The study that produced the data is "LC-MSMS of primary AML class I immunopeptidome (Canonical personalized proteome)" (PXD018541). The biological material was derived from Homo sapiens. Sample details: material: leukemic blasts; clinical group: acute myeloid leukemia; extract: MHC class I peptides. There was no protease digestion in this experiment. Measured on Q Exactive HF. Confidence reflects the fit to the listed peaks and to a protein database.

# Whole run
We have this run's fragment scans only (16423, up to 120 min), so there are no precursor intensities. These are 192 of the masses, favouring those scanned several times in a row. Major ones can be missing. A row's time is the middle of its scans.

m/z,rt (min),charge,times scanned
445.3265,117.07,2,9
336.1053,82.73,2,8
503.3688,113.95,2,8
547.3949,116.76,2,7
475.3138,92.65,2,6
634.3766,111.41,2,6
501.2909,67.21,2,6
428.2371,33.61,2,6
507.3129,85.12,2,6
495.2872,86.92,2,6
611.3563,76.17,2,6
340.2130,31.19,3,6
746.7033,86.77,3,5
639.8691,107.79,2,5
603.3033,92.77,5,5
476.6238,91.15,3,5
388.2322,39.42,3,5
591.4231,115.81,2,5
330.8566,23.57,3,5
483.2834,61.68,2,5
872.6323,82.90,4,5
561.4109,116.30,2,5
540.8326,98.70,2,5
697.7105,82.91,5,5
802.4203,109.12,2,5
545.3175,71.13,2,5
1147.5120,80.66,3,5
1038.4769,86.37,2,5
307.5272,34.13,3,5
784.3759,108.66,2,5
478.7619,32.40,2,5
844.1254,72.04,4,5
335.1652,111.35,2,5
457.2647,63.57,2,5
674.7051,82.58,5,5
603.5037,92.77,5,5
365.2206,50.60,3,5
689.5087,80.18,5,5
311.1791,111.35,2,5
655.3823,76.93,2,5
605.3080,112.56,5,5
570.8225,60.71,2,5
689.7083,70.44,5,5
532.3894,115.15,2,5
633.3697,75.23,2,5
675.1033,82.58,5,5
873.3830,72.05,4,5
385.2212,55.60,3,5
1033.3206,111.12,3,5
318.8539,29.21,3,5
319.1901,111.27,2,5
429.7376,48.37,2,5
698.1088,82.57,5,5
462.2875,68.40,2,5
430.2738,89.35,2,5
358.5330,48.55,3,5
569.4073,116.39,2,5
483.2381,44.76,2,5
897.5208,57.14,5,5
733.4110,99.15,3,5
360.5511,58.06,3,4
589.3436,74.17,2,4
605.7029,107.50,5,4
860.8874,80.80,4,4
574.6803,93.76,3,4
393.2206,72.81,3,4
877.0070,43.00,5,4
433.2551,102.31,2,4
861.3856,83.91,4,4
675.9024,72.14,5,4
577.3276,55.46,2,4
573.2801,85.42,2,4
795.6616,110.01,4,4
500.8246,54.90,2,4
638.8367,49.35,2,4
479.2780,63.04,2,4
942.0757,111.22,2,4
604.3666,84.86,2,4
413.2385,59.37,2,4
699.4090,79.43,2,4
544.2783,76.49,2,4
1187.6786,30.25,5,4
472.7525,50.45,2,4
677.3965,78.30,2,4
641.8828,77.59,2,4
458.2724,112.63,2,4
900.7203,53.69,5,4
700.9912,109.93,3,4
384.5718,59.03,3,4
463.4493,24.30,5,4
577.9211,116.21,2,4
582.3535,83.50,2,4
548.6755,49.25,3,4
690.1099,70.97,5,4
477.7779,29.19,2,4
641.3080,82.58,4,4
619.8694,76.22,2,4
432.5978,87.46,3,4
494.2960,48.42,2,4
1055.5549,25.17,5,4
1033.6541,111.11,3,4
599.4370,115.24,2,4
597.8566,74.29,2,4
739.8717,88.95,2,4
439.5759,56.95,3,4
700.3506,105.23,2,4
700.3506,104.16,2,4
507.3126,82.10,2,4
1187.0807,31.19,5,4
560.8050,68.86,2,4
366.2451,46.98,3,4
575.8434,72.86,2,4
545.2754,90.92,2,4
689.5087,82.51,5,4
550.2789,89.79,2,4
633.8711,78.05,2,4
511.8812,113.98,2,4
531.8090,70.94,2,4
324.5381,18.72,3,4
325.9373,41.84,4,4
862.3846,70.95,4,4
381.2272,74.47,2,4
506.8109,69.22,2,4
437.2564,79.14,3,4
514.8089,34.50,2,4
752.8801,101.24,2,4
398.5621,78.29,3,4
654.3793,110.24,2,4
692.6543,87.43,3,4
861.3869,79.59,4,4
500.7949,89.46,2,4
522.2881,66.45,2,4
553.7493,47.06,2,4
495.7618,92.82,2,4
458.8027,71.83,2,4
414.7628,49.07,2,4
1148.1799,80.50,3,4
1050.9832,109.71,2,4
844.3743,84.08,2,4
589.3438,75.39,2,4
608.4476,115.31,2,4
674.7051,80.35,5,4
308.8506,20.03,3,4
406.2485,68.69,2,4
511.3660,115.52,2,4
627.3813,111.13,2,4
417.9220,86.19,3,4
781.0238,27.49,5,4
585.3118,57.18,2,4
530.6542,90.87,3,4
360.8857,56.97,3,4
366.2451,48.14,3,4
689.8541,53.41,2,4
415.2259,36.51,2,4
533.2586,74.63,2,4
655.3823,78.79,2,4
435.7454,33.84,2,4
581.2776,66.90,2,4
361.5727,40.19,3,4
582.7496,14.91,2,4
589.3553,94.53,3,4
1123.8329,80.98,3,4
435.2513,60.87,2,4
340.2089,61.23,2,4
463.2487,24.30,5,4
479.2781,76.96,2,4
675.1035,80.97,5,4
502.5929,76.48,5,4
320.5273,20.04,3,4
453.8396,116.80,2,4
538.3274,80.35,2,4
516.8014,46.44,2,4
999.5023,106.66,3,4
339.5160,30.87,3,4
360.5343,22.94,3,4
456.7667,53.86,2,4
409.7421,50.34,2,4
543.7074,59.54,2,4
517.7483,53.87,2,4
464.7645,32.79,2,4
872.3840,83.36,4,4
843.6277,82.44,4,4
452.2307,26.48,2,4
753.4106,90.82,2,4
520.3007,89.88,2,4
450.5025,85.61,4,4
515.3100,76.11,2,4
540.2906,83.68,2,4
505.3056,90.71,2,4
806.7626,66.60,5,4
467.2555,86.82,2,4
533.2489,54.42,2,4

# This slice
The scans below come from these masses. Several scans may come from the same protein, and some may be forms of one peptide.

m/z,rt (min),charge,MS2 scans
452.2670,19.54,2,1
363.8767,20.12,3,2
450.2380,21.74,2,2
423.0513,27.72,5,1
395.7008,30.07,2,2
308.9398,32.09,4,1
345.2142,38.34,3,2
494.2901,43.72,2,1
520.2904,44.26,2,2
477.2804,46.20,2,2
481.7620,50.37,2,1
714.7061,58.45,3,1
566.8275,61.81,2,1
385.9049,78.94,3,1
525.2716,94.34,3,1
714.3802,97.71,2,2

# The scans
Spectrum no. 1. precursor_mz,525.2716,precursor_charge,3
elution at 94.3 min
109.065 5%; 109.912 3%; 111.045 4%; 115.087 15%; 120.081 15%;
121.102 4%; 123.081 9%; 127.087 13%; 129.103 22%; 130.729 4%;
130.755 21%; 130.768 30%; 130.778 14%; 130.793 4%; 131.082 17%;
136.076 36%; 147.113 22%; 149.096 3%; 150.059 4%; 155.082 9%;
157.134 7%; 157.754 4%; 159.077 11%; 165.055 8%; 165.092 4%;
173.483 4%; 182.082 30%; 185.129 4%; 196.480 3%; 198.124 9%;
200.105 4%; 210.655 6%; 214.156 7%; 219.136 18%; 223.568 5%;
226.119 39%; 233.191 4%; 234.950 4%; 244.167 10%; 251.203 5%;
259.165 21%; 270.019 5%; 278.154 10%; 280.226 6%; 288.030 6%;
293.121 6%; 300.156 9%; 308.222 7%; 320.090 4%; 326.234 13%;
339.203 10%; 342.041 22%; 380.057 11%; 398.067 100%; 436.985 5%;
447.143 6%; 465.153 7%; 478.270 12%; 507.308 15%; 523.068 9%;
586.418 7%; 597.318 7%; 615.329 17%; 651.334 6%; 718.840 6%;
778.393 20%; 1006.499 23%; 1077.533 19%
Candidate: TGPQLADLYHSLMK
Probability correct: 99%
Also possible: none
What each peak is:
136.076	Imm-Y
1006.499	y8
147.113	y1
129.103	y1-H2O
778.393	y6
1077.533	y9
131.082	a2
615.329	y5
478.270	y4
159.077	b2
339.203	internal PQL
278.154	y2
300.156	internal LAD
597.318	y5-H2O
651.334	y11-NH3²⁺

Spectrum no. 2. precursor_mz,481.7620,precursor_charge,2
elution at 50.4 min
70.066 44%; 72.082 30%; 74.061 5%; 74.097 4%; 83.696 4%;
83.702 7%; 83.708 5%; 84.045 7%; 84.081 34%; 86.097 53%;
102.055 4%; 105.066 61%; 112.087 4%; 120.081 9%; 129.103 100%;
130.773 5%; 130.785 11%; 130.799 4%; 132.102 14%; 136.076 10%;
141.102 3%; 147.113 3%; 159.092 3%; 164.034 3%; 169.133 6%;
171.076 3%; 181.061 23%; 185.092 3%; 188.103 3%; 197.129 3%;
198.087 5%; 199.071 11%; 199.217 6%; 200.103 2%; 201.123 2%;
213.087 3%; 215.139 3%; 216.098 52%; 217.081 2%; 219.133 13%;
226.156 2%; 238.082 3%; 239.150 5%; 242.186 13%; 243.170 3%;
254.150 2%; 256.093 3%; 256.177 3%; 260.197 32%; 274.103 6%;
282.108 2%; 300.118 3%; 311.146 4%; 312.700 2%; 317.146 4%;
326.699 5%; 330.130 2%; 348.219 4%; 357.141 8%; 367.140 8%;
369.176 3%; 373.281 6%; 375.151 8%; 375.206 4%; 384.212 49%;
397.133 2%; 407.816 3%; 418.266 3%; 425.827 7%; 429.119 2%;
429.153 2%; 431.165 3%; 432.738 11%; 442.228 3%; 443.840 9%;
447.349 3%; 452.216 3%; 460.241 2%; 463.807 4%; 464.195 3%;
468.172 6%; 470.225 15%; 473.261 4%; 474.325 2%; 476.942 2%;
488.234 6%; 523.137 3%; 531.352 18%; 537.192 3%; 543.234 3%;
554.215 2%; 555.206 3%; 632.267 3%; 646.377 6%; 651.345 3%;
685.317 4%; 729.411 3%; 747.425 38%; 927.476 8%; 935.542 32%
Candidate: SQTDGTLKI
Probability correct: 99%
Also possible: none
What each peak is:
86.097	Imm-L/I
216.098	b2
747.425	y7
84.081	Imm-K-NH3
260.197	y2
531.352	y5
132.102	y1
242.186	y2-H2O
199.071	b2-NH3
375.151	internal TDGT
84.045	Imm-Q-NH3
373.281	y3
274.103	internal TDG
646.377	y6
74.061	Imm-T
198.087	b2-H2O
685.317	b7-H2O
317.146	b3
729.411	y7-H2O
256.093	internal TDG-H2O
188.103	a2
300.118	b3-NH3
243.170	y2-NH3
474.325	y4

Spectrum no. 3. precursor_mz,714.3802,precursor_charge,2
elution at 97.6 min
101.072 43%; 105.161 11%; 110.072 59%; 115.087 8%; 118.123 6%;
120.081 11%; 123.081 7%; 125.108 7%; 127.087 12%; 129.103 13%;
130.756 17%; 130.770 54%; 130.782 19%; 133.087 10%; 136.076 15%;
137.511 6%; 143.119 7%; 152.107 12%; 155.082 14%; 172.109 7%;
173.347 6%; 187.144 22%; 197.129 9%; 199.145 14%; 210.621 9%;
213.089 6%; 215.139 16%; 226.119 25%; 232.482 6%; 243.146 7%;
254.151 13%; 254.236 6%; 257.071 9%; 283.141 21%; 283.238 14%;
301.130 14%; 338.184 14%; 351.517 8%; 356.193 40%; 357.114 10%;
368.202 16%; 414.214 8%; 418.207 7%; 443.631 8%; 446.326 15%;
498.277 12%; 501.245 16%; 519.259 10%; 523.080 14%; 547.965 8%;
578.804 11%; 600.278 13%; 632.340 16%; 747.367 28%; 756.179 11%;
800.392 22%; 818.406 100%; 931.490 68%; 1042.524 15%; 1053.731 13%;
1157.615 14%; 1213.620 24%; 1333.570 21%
Candidate: LTGPQLADLYHSL
Probability correct: 99%
Also possible: none
What each peak is:
818.406	y7
931.490	y8
110.072	Imm-H
101.072	Imm-Q
356.193	y3
747.367	y6
226.119	internal PQ
1213.620	y11
187.144	a2
800.392	y7-H2O
283.141	internal GPQ
501.245	y4-H2O
215.139	b2
632.340	y5
136.076	Imm-Y
1042.524	y9-NH3
301.130	internal YH
155.082	internal GP
338.184	y3-H2O
254.151	b3-H2O
127.087	internal GP-CO
578.804	y10²⁺
519.259	y4
197.129	b2-H2O
414.214	internal LYH

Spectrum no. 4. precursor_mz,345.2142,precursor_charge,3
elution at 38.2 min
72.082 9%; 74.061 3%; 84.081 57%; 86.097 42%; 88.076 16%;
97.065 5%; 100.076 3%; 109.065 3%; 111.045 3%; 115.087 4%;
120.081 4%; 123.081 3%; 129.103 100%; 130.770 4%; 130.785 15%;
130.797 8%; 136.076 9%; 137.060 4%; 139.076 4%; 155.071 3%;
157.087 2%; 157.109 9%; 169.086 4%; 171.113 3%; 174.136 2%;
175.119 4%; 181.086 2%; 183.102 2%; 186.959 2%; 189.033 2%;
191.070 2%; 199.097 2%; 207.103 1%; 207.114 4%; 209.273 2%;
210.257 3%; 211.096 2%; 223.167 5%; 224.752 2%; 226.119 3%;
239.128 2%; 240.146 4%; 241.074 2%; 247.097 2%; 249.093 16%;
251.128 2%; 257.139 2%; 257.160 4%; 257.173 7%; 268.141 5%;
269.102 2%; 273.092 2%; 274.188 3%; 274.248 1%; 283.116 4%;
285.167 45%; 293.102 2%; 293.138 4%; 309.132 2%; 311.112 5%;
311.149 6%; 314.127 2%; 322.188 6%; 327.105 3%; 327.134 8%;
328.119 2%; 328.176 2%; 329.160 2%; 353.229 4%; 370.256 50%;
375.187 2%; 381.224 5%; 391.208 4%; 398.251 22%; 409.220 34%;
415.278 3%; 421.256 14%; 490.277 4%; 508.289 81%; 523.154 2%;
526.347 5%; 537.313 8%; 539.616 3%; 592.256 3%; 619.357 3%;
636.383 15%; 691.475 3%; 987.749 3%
Candidate: RQIKSFRV
Probability correct: 99%
Also possible: none
What each peak is:
508.289	y4
84.081	Imm-K-NH3
370.256	a3
285.167	b2
86.097	Imm-L/I
398.251	b3
636.383	y5
421.256	y3
72.082	Imm-V
257.173	a2
268.141	b2-NH3
526.347	b4
381.224	b3-NH3
120.081	Imm-F
490.277	y4-H2O
257.160	y2-NH3
391.208	internal SFR
274.188	y2
619.357	y5-NH3
100.076	y1-H2O

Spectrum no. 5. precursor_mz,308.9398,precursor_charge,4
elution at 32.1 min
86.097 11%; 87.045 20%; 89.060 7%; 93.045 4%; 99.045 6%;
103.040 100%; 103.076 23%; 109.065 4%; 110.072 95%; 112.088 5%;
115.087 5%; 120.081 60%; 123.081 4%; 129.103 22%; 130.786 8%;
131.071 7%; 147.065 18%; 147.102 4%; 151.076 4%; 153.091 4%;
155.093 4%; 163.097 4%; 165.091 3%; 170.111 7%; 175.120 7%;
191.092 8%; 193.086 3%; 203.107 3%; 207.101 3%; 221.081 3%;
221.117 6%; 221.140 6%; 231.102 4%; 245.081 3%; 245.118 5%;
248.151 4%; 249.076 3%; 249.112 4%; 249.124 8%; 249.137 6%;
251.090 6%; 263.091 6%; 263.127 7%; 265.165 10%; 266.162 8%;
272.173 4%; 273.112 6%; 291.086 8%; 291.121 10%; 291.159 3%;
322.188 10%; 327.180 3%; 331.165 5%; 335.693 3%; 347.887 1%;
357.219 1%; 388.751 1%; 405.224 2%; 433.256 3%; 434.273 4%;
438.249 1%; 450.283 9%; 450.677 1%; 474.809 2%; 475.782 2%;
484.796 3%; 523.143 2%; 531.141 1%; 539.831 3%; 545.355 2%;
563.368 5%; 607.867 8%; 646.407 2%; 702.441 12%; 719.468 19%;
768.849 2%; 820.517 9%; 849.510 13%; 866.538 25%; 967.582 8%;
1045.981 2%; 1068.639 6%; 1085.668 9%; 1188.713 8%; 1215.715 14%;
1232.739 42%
Candidate: HKTFRIKRF
Probability correct: 99%
Also possible: none
What each peak is:
110.072	Imm-H
120.081	Imm-F
1232.739	precursor
866.538	y6
719.468	y5
849.510	y6-NH3
702.441	y5-NH3
86.097	Imm-L/I
322.188	y2
450.283	y3
967.582	y7
266.162	b2
249.137	b2-NH3
112.088	Imm-R-NH3
563.368	y4
248.151	b2-H2O
327.180	b5-NH3²⁺
433.256	y3-NH3
539.831	y8-NH3²⁺
335.693	b5²⁺
545.355	y4-H2O
405.224	internal TFR
475.782	y7-NH3²⁺

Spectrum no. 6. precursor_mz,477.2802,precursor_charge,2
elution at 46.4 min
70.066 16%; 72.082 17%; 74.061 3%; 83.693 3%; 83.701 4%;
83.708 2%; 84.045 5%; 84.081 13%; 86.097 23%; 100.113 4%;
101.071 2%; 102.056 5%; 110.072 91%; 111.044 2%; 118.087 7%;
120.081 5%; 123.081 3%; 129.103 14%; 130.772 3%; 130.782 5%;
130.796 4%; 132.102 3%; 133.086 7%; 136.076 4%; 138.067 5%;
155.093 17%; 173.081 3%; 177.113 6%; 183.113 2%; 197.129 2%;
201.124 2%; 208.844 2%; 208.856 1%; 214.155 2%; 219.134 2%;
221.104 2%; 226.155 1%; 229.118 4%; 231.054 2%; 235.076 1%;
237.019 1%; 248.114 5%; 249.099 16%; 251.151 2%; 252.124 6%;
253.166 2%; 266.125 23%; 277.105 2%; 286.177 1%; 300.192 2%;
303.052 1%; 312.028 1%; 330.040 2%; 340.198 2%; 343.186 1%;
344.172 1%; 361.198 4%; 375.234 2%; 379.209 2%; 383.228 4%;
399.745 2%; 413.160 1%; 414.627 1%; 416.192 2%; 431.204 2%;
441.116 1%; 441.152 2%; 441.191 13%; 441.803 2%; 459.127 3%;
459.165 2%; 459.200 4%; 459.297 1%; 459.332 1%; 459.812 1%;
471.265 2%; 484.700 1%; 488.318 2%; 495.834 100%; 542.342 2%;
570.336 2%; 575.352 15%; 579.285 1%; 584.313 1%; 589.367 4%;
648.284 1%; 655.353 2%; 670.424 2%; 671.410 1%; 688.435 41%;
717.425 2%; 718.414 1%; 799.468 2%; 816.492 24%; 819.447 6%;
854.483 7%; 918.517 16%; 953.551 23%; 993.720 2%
Candidate: HQLSLRTV
Probability correct: 99%
Also possible: none
What each peak is:
110.072	Imm-H
688.435	y6
816.492	y7
266.125	b2
953.551	precursor
86.097	Imm-L/I
72.082	Imm-V
249.099	b2-NH3
575.352	y5
118.087	y1
819.447	b7-NH3
248.114	b2-H2O
84.045	Imm-Q-NH3
361.198	b3-H2O
74.061	Imm-T
375.234	y3
379.209	b3
799.468	y7-NH3
101.071	Imm-Q
488.318	y4
219.134	y2
399.745	y7-H2O²⁺
670.424	y6-H2O
201.124	y2-H2O
671.410	y6-NH3

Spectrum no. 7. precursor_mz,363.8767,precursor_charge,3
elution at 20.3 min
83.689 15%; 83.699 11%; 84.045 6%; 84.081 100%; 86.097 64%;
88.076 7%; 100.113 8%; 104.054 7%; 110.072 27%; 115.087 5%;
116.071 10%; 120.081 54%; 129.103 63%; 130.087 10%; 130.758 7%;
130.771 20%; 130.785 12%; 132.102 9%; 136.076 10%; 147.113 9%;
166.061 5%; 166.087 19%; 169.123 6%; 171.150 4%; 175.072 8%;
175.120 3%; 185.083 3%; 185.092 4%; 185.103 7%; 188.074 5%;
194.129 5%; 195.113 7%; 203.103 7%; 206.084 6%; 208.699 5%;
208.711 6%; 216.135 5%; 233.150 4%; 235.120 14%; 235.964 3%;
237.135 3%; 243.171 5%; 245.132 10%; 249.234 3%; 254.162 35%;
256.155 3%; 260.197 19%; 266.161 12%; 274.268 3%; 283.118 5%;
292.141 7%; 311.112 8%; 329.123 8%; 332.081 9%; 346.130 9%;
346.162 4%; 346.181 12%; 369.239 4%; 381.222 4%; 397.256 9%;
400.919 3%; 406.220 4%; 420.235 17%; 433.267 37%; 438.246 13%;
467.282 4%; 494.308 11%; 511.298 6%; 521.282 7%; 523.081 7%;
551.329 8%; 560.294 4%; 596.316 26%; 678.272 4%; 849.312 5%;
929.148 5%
Candidate: PRPSTGPHKL
Probability correct: 99%
Also possible: none
What each peak is:
84.081	Imm-K-NH3
86.097	Imm-L/I
254.162	b2
110.072	Imm-H
596.316	b6
260.197	y2
420.235	b4-H2O
438.246	b4
494.308	y4
397.256	y3
132.102	y1
551.329	y5
292.141	internal GPH
521.282	b5-H2O
243.171	y2-NH3
237.135	b2-NH3

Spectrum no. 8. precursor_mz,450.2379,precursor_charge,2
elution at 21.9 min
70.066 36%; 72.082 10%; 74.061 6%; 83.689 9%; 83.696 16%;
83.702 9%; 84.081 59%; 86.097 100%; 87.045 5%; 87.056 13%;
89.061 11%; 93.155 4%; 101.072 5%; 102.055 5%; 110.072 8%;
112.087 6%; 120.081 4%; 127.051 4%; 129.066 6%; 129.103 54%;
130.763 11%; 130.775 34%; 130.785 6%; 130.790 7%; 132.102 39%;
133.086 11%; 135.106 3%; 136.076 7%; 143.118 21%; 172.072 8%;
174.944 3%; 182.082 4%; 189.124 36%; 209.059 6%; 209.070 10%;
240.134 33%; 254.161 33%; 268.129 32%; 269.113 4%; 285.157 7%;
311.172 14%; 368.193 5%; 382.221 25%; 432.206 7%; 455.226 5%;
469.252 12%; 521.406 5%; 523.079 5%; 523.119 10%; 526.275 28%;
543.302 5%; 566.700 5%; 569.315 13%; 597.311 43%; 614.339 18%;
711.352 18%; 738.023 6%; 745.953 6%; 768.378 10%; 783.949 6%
Candidate: RPQSGANGL
Probability correct: 99%
Also possible: none
What each peak is:
86.097	Imm-L/I
597.311	b6
132.102	y1
70.066	Imm-P
189.124	y2
254.161	b2
526.275	b5
382.221	b3
711.352	b7
569.315	a6
87.056	Imm-N
469.252	b4
768.378	b8
172.072	internal NG
285.157	y3-H2O
112.087	Imm-R-NH3
129.066	internal GA
101.072	Imm-Q

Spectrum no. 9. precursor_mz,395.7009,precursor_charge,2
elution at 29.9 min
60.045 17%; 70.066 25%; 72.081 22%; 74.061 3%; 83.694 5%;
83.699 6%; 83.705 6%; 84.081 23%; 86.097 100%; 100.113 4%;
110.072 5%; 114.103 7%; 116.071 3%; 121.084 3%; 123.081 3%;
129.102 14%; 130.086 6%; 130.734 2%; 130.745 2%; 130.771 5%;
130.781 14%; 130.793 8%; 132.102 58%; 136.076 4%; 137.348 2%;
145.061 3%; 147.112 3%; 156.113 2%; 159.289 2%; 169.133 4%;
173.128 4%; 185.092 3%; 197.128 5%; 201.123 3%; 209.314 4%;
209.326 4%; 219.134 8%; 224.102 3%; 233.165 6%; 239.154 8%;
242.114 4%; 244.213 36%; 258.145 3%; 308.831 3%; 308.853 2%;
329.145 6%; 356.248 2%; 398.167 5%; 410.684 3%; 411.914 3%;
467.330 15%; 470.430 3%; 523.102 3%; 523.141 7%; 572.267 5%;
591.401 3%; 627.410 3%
Candidate: GSPSATASI
Probability correct: 55%
Also possible: GSPSSGVTV 10%; something else 35%
The evidence is split between these peptides.
What each peak is, assuming the first:
86.097	Imm-L/I
132.102	y1
70.066	Imm-P
60.045	Imm-S
219.134	y2
329.145	b4
572.267	b7
242.114	b3
74.061	Imm-T
145.061	b2
185.092	internal SP
201.123	y2-H2O
224.102	b3-H2O

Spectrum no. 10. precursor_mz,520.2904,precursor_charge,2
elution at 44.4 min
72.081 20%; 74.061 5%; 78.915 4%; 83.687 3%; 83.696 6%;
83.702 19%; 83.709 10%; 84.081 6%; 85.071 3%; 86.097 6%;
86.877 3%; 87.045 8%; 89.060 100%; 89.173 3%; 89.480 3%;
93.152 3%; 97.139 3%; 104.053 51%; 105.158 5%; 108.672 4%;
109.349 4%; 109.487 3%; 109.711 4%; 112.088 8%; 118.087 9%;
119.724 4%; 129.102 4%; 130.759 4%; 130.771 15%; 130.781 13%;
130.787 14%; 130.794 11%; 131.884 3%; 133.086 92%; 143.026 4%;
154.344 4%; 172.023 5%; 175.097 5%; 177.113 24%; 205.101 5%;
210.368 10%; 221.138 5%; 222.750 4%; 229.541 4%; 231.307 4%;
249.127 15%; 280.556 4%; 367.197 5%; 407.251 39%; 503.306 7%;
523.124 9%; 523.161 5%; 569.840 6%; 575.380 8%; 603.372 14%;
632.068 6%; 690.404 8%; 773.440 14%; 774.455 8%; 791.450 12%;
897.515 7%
Candidate: RIHPVSTMV
Probability correct: 99%
Also possible: none
What each peak is:
104.053	Imm-M
407.251	b3
72.081	Imm-V
249.127	y2
603.372	b5
773.440	b7-H2O
791.450	b7
118.087	y1
690.404	b6
575.380	a5
112.088	Imm-R-NH3
86.097	Imm-L/I
74.061	Imm-T

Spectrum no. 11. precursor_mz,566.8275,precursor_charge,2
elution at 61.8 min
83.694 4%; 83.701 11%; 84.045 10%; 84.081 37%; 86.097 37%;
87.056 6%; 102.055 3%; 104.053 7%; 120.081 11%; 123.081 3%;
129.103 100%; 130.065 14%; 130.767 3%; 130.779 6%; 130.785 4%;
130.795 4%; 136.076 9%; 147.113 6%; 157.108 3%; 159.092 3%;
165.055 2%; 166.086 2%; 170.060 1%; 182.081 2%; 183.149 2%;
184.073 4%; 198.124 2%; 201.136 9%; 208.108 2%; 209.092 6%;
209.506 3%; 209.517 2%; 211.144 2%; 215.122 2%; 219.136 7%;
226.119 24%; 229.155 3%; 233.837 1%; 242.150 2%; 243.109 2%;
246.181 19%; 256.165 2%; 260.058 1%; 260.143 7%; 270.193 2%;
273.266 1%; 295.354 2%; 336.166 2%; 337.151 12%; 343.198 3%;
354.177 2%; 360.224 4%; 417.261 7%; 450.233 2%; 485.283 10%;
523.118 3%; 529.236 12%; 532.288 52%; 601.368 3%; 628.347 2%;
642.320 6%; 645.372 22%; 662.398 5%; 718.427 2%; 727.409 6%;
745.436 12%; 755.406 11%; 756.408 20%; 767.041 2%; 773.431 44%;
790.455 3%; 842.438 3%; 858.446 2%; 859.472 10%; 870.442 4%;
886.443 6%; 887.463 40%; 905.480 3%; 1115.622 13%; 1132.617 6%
Candidate: RIFDLQNKV
Probability correct: 99%
Also possible: none
What each peak is:
532.288	b4
773.431	b6
84.081	Imm-K-NH3
86.097	Imm-L/I
645.372	b5
756.408	b6-NH3
246.181	y2
745.436	a6
120.081	Imm-F
84.045	Imm-Q-NH3
417.261	b3
87.056	Imm-N
870.442	b7-NH3
360.224	y3
601.368	y5
229.155	y2-NH3
343.198	y3-NH3
270.193	b2
628.347	b5-NH3

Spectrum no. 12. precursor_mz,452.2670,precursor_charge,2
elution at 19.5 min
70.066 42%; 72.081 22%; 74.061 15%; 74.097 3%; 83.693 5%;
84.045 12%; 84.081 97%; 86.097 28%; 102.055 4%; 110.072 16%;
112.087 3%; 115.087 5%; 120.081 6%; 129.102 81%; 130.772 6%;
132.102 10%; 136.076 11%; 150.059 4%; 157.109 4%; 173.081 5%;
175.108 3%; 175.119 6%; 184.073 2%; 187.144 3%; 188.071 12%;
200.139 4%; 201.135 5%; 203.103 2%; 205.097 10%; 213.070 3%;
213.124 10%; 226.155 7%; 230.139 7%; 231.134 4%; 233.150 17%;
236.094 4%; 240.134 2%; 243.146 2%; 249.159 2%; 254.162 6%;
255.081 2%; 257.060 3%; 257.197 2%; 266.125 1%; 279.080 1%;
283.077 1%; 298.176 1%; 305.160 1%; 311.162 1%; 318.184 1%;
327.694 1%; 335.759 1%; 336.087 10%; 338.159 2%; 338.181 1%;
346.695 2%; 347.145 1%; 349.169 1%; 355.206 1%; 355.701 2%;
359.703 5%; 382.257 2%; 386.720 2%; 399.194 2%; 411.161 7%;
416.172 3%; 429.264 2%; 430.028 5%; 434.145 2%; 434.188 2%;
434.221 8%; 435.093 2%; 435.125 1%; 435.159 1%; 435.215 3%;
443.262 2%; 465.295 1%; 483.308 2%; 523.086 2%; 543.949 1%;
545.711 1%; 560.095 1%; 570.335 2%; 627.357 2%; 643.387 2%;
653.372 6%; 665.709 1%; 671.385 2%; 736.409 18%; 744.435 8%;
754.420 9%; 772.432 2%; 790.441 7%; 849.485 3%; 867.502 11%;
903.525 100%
Candidate: RPKTSTTL
Probability correct: 99%
Also possible: none
What each peak is:
903.525	precursor
84.081	Imm-K-NH3
70.066	Imm-P
86.097	Imm-L/I
233.150	y2
74.061	Imm-T
132.102	y1
754.420	b7-H2O
744.435	a7
254.162	b2
653.372	b6-H2O
112.087	Imm-R-NH3
671.385	b6
483.308	b4
643.387	a6
443.262	precursor-H2O²⁺
570.335	b5
382.257	b3
386.720	b7²⁺
772.432	b7
465.295	b4-H2O

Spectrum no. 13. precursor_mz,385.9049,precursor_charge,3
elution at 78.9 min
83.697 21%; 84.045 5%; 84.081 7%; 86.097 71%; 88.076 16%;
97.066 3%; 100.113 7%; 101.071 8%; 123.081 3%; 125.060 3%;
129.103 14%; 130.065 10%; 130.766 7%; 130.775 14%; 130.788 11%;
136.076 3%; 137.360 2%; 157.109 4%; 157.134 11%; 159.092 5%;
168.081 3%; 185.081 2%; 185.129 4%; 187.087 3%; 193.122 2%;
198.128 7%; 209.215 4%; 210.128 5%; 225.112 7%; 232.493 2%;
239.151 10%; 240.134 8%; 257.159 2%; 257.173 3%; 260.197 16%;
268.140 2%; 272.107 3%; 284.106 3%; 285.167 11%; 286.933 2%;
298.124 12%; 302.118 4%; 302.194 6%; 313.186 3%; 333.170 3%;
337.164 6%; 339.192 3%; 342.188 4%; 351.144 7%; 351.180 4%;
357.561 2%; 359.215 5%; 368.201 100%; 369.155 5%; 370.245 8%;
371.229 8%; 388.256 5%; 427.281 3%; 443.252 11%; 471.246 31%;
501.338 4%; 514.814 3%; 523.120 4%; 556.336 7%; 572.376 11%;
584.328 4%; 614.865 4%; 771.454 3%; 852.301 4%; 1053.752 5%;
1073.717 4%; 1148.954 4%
Candidate: RQWLAIQKL
Probability correct: 99%
Also possible: none
What each peak is:
86.097	Imm-L/I
471.246	b3
260.197	y2
285.167	b2
572.376	y5
443.252	a3
101.071	Imm-Q
371.229	y3-NH3
370.245	y3-H2O
84.081	Imm-K-NH3
556.336	a4
84.045	Imm-Q-NH3
159.092	Imm-W
388.256	y3
501.338	y4
584.328	b4
313.186	internal AIQ
257.173	a2
268.140	b2-NH3

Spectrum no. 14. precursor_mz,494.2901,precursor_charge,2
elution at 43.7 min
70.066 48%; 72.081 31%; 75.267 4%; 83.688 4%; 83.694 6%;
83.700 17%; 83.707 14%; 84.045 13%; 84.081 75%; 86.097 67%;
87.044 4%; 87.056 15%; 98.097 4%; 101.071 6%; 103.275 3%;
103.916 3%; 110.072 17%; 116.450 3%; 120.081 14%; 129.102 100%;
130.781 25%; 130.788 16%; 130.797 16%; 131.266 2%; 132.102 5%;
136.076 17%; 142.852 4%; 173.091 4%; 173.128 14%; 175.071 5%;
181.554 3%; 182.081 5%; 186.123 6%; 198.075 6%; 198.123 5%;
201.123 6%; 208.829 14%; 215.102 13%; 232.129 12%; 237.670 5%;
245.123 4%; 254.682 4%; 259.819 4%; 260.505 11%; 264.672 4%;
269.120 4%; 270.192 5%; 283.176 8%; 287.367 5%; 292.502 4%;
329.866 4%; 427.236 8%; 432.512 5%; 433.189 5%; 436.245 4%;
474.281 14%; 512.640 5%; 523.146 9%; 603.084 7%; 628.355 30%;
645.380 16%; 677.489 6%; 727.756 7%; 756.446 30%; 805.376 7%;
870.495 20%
Candidate: RLFGPGKNV
Probability correct: 99%
Also possible: none
What each peak is:
84.081	Imm-K-NH3
86.097	Imm-L/I
70.066	Imm-P
72.081	Imm-V
628.355	b6
756.446	b7
870.495	b8
87.056	Imm-N
120.081	Imm-F
474.281	b4
215.102	y2-NH3
232.129	y2
283.176	internal PGK
427.236	b8-NH3²⁺
270.192	b2

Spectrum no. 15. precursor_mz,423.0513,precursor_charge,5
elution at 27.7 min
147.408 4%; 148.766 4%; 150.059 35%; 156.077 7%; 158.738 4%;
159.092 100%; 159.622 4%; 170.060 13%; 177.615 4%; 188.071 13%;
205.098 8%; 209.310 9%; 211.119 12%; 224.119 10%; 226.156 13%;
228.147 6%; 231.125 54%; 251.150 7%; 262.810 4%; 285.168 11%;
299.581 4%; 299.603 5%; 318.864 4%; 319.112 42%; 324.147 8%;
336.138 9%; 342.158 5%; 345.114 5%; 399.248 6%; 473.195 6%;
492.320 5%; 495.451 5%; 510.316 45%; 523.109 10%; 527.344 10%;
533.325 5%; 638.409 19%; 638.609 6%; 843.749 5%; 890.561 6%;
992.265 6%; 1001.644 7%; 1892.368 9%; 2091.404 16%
Candidate: ARGPKKHLKRVAAPKHWM
Probability correct: 90%
Also possible: none
What each peak is:
159.092	Imm-W
510.316	b5
150.059	y1
638.409	b6
226.156	internal PK
211.119	b2-NH3
285.168	b3
336.138	y2
324.147	internal HW
251.150	internal HL
228.147	b2
473.195	y3

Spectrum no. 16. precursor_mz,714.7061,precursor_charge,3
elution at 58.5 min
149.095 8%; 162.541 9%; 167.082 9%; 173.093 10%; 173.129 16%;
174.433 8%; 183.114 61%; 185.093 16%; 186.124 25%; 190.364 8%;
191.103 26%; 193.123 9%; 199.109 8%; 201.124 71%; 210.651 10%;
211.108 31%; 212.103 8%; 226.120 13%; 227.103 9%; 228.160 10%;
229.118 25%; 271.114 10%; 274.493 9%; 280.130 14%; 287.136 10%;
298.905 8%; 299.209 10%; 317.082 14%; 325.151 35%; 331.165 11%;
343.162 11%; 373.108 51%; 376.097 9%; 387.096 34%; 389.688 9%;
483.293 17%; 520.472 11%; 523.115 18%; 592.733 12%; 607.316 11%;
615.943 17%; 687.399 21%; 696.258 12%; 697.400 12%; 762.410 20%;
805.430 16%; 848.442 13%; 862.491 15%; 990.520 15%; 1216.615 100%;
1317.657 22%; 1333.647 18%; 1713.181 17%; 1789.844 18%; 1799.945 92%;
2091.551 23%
Candidate: EVNPSLGKTPEEVTRTVNTA
Probability correct: 90%
Also possible: none
What each peak is:
1216.615	y11
1799.945	y17
201.124	a2
325.151	b3-H2O
211.108	b2-H2O
191.103	y2
186.124	internal GK
229.118	b2
1317.657	y12
762.410	y7
483.293	internal PSLGK
185.093	internal PS
990.520	y9
343.162	b3
287.136	y3-H2O
173.093	y2-H2O
299.209	internal LGK
167.082	internal PS-H2O
227.103	internal PE
212.103	internal NP
199.109	internal TP

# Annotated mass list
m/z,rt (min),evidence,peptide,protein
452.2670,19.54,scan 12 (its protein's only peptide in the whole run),RPKTSTTL,NSD2 (rests on one peptide)
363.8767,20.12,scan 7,PRPSTGPHKL,RPS4X (or a close relative)
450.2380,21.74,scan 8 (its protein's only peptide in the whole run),RPQSGANGL,ARLN (rests on one peptide)
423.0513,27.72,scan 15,ARGPKKHLKRVAAPKHWM,RPS4X (or a close relative)
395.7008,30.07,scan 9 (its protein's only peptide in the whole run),GSPSATASI (uncertain),"UBQLN4, if the peptide is right (rests on one peptide)"
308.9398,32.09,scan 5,HKTFRIKRF,RPL39
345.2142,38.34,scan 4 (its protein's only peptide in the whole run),RQIKSFRV,SPTAN1 (rests on one peptide)
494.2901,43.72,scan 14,RLFGPGKNV,TAF1
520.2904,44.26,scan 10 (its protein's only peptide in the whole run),RIHPVSTMV,LDHB (rests on one peptide)
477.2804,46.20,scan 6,HQLSLRTV,NPM1
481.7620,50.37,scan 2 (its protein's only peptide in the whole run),SQTDGTLKI,AKAP9 (rests on one peptide)
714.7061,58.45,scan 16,EVNPSLGKTPEEVTRTVNTA,ARG1
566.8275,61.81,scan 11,RIFDLQNKV,TAF1 (or a close relative)
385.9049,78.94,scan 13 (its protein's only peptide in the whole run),RQWLAIQKL,AATF (rests on one peptide)
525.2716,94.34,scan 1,TGPQLADLYHSLMK,"ENO1 of Saccharomyces cerevisiae, a contaminant"
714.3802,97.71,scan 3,LTGPQLADLYHSL,"ENO1 of Saccharomyces cerevisiae, a contaminant"

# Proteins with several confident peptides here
- Scans 1 and 3: 2 peptides of Enolase 1 (ENO1, P00924, Saccharomyces cerevisiae), a common contaminant. These scans cover residues 274-288 of its 437 residues.
- Scans 7 and 15: 2 peptides of Small ribosomal subunit protein eS4, X isoform (RPS4X, P62701). These scans cover residues 2-19 and 29-38 of its 263 residues. Each could also come from a close relative.
- Scans 11 and 14: 2 peptides of Transcription initiation factor TFIID subunit 1 (TAF1, P21675). These scans cover residues 264-272 and 1089-1097 of its 1893 residues. 1 of the peptides could also come from a close relative.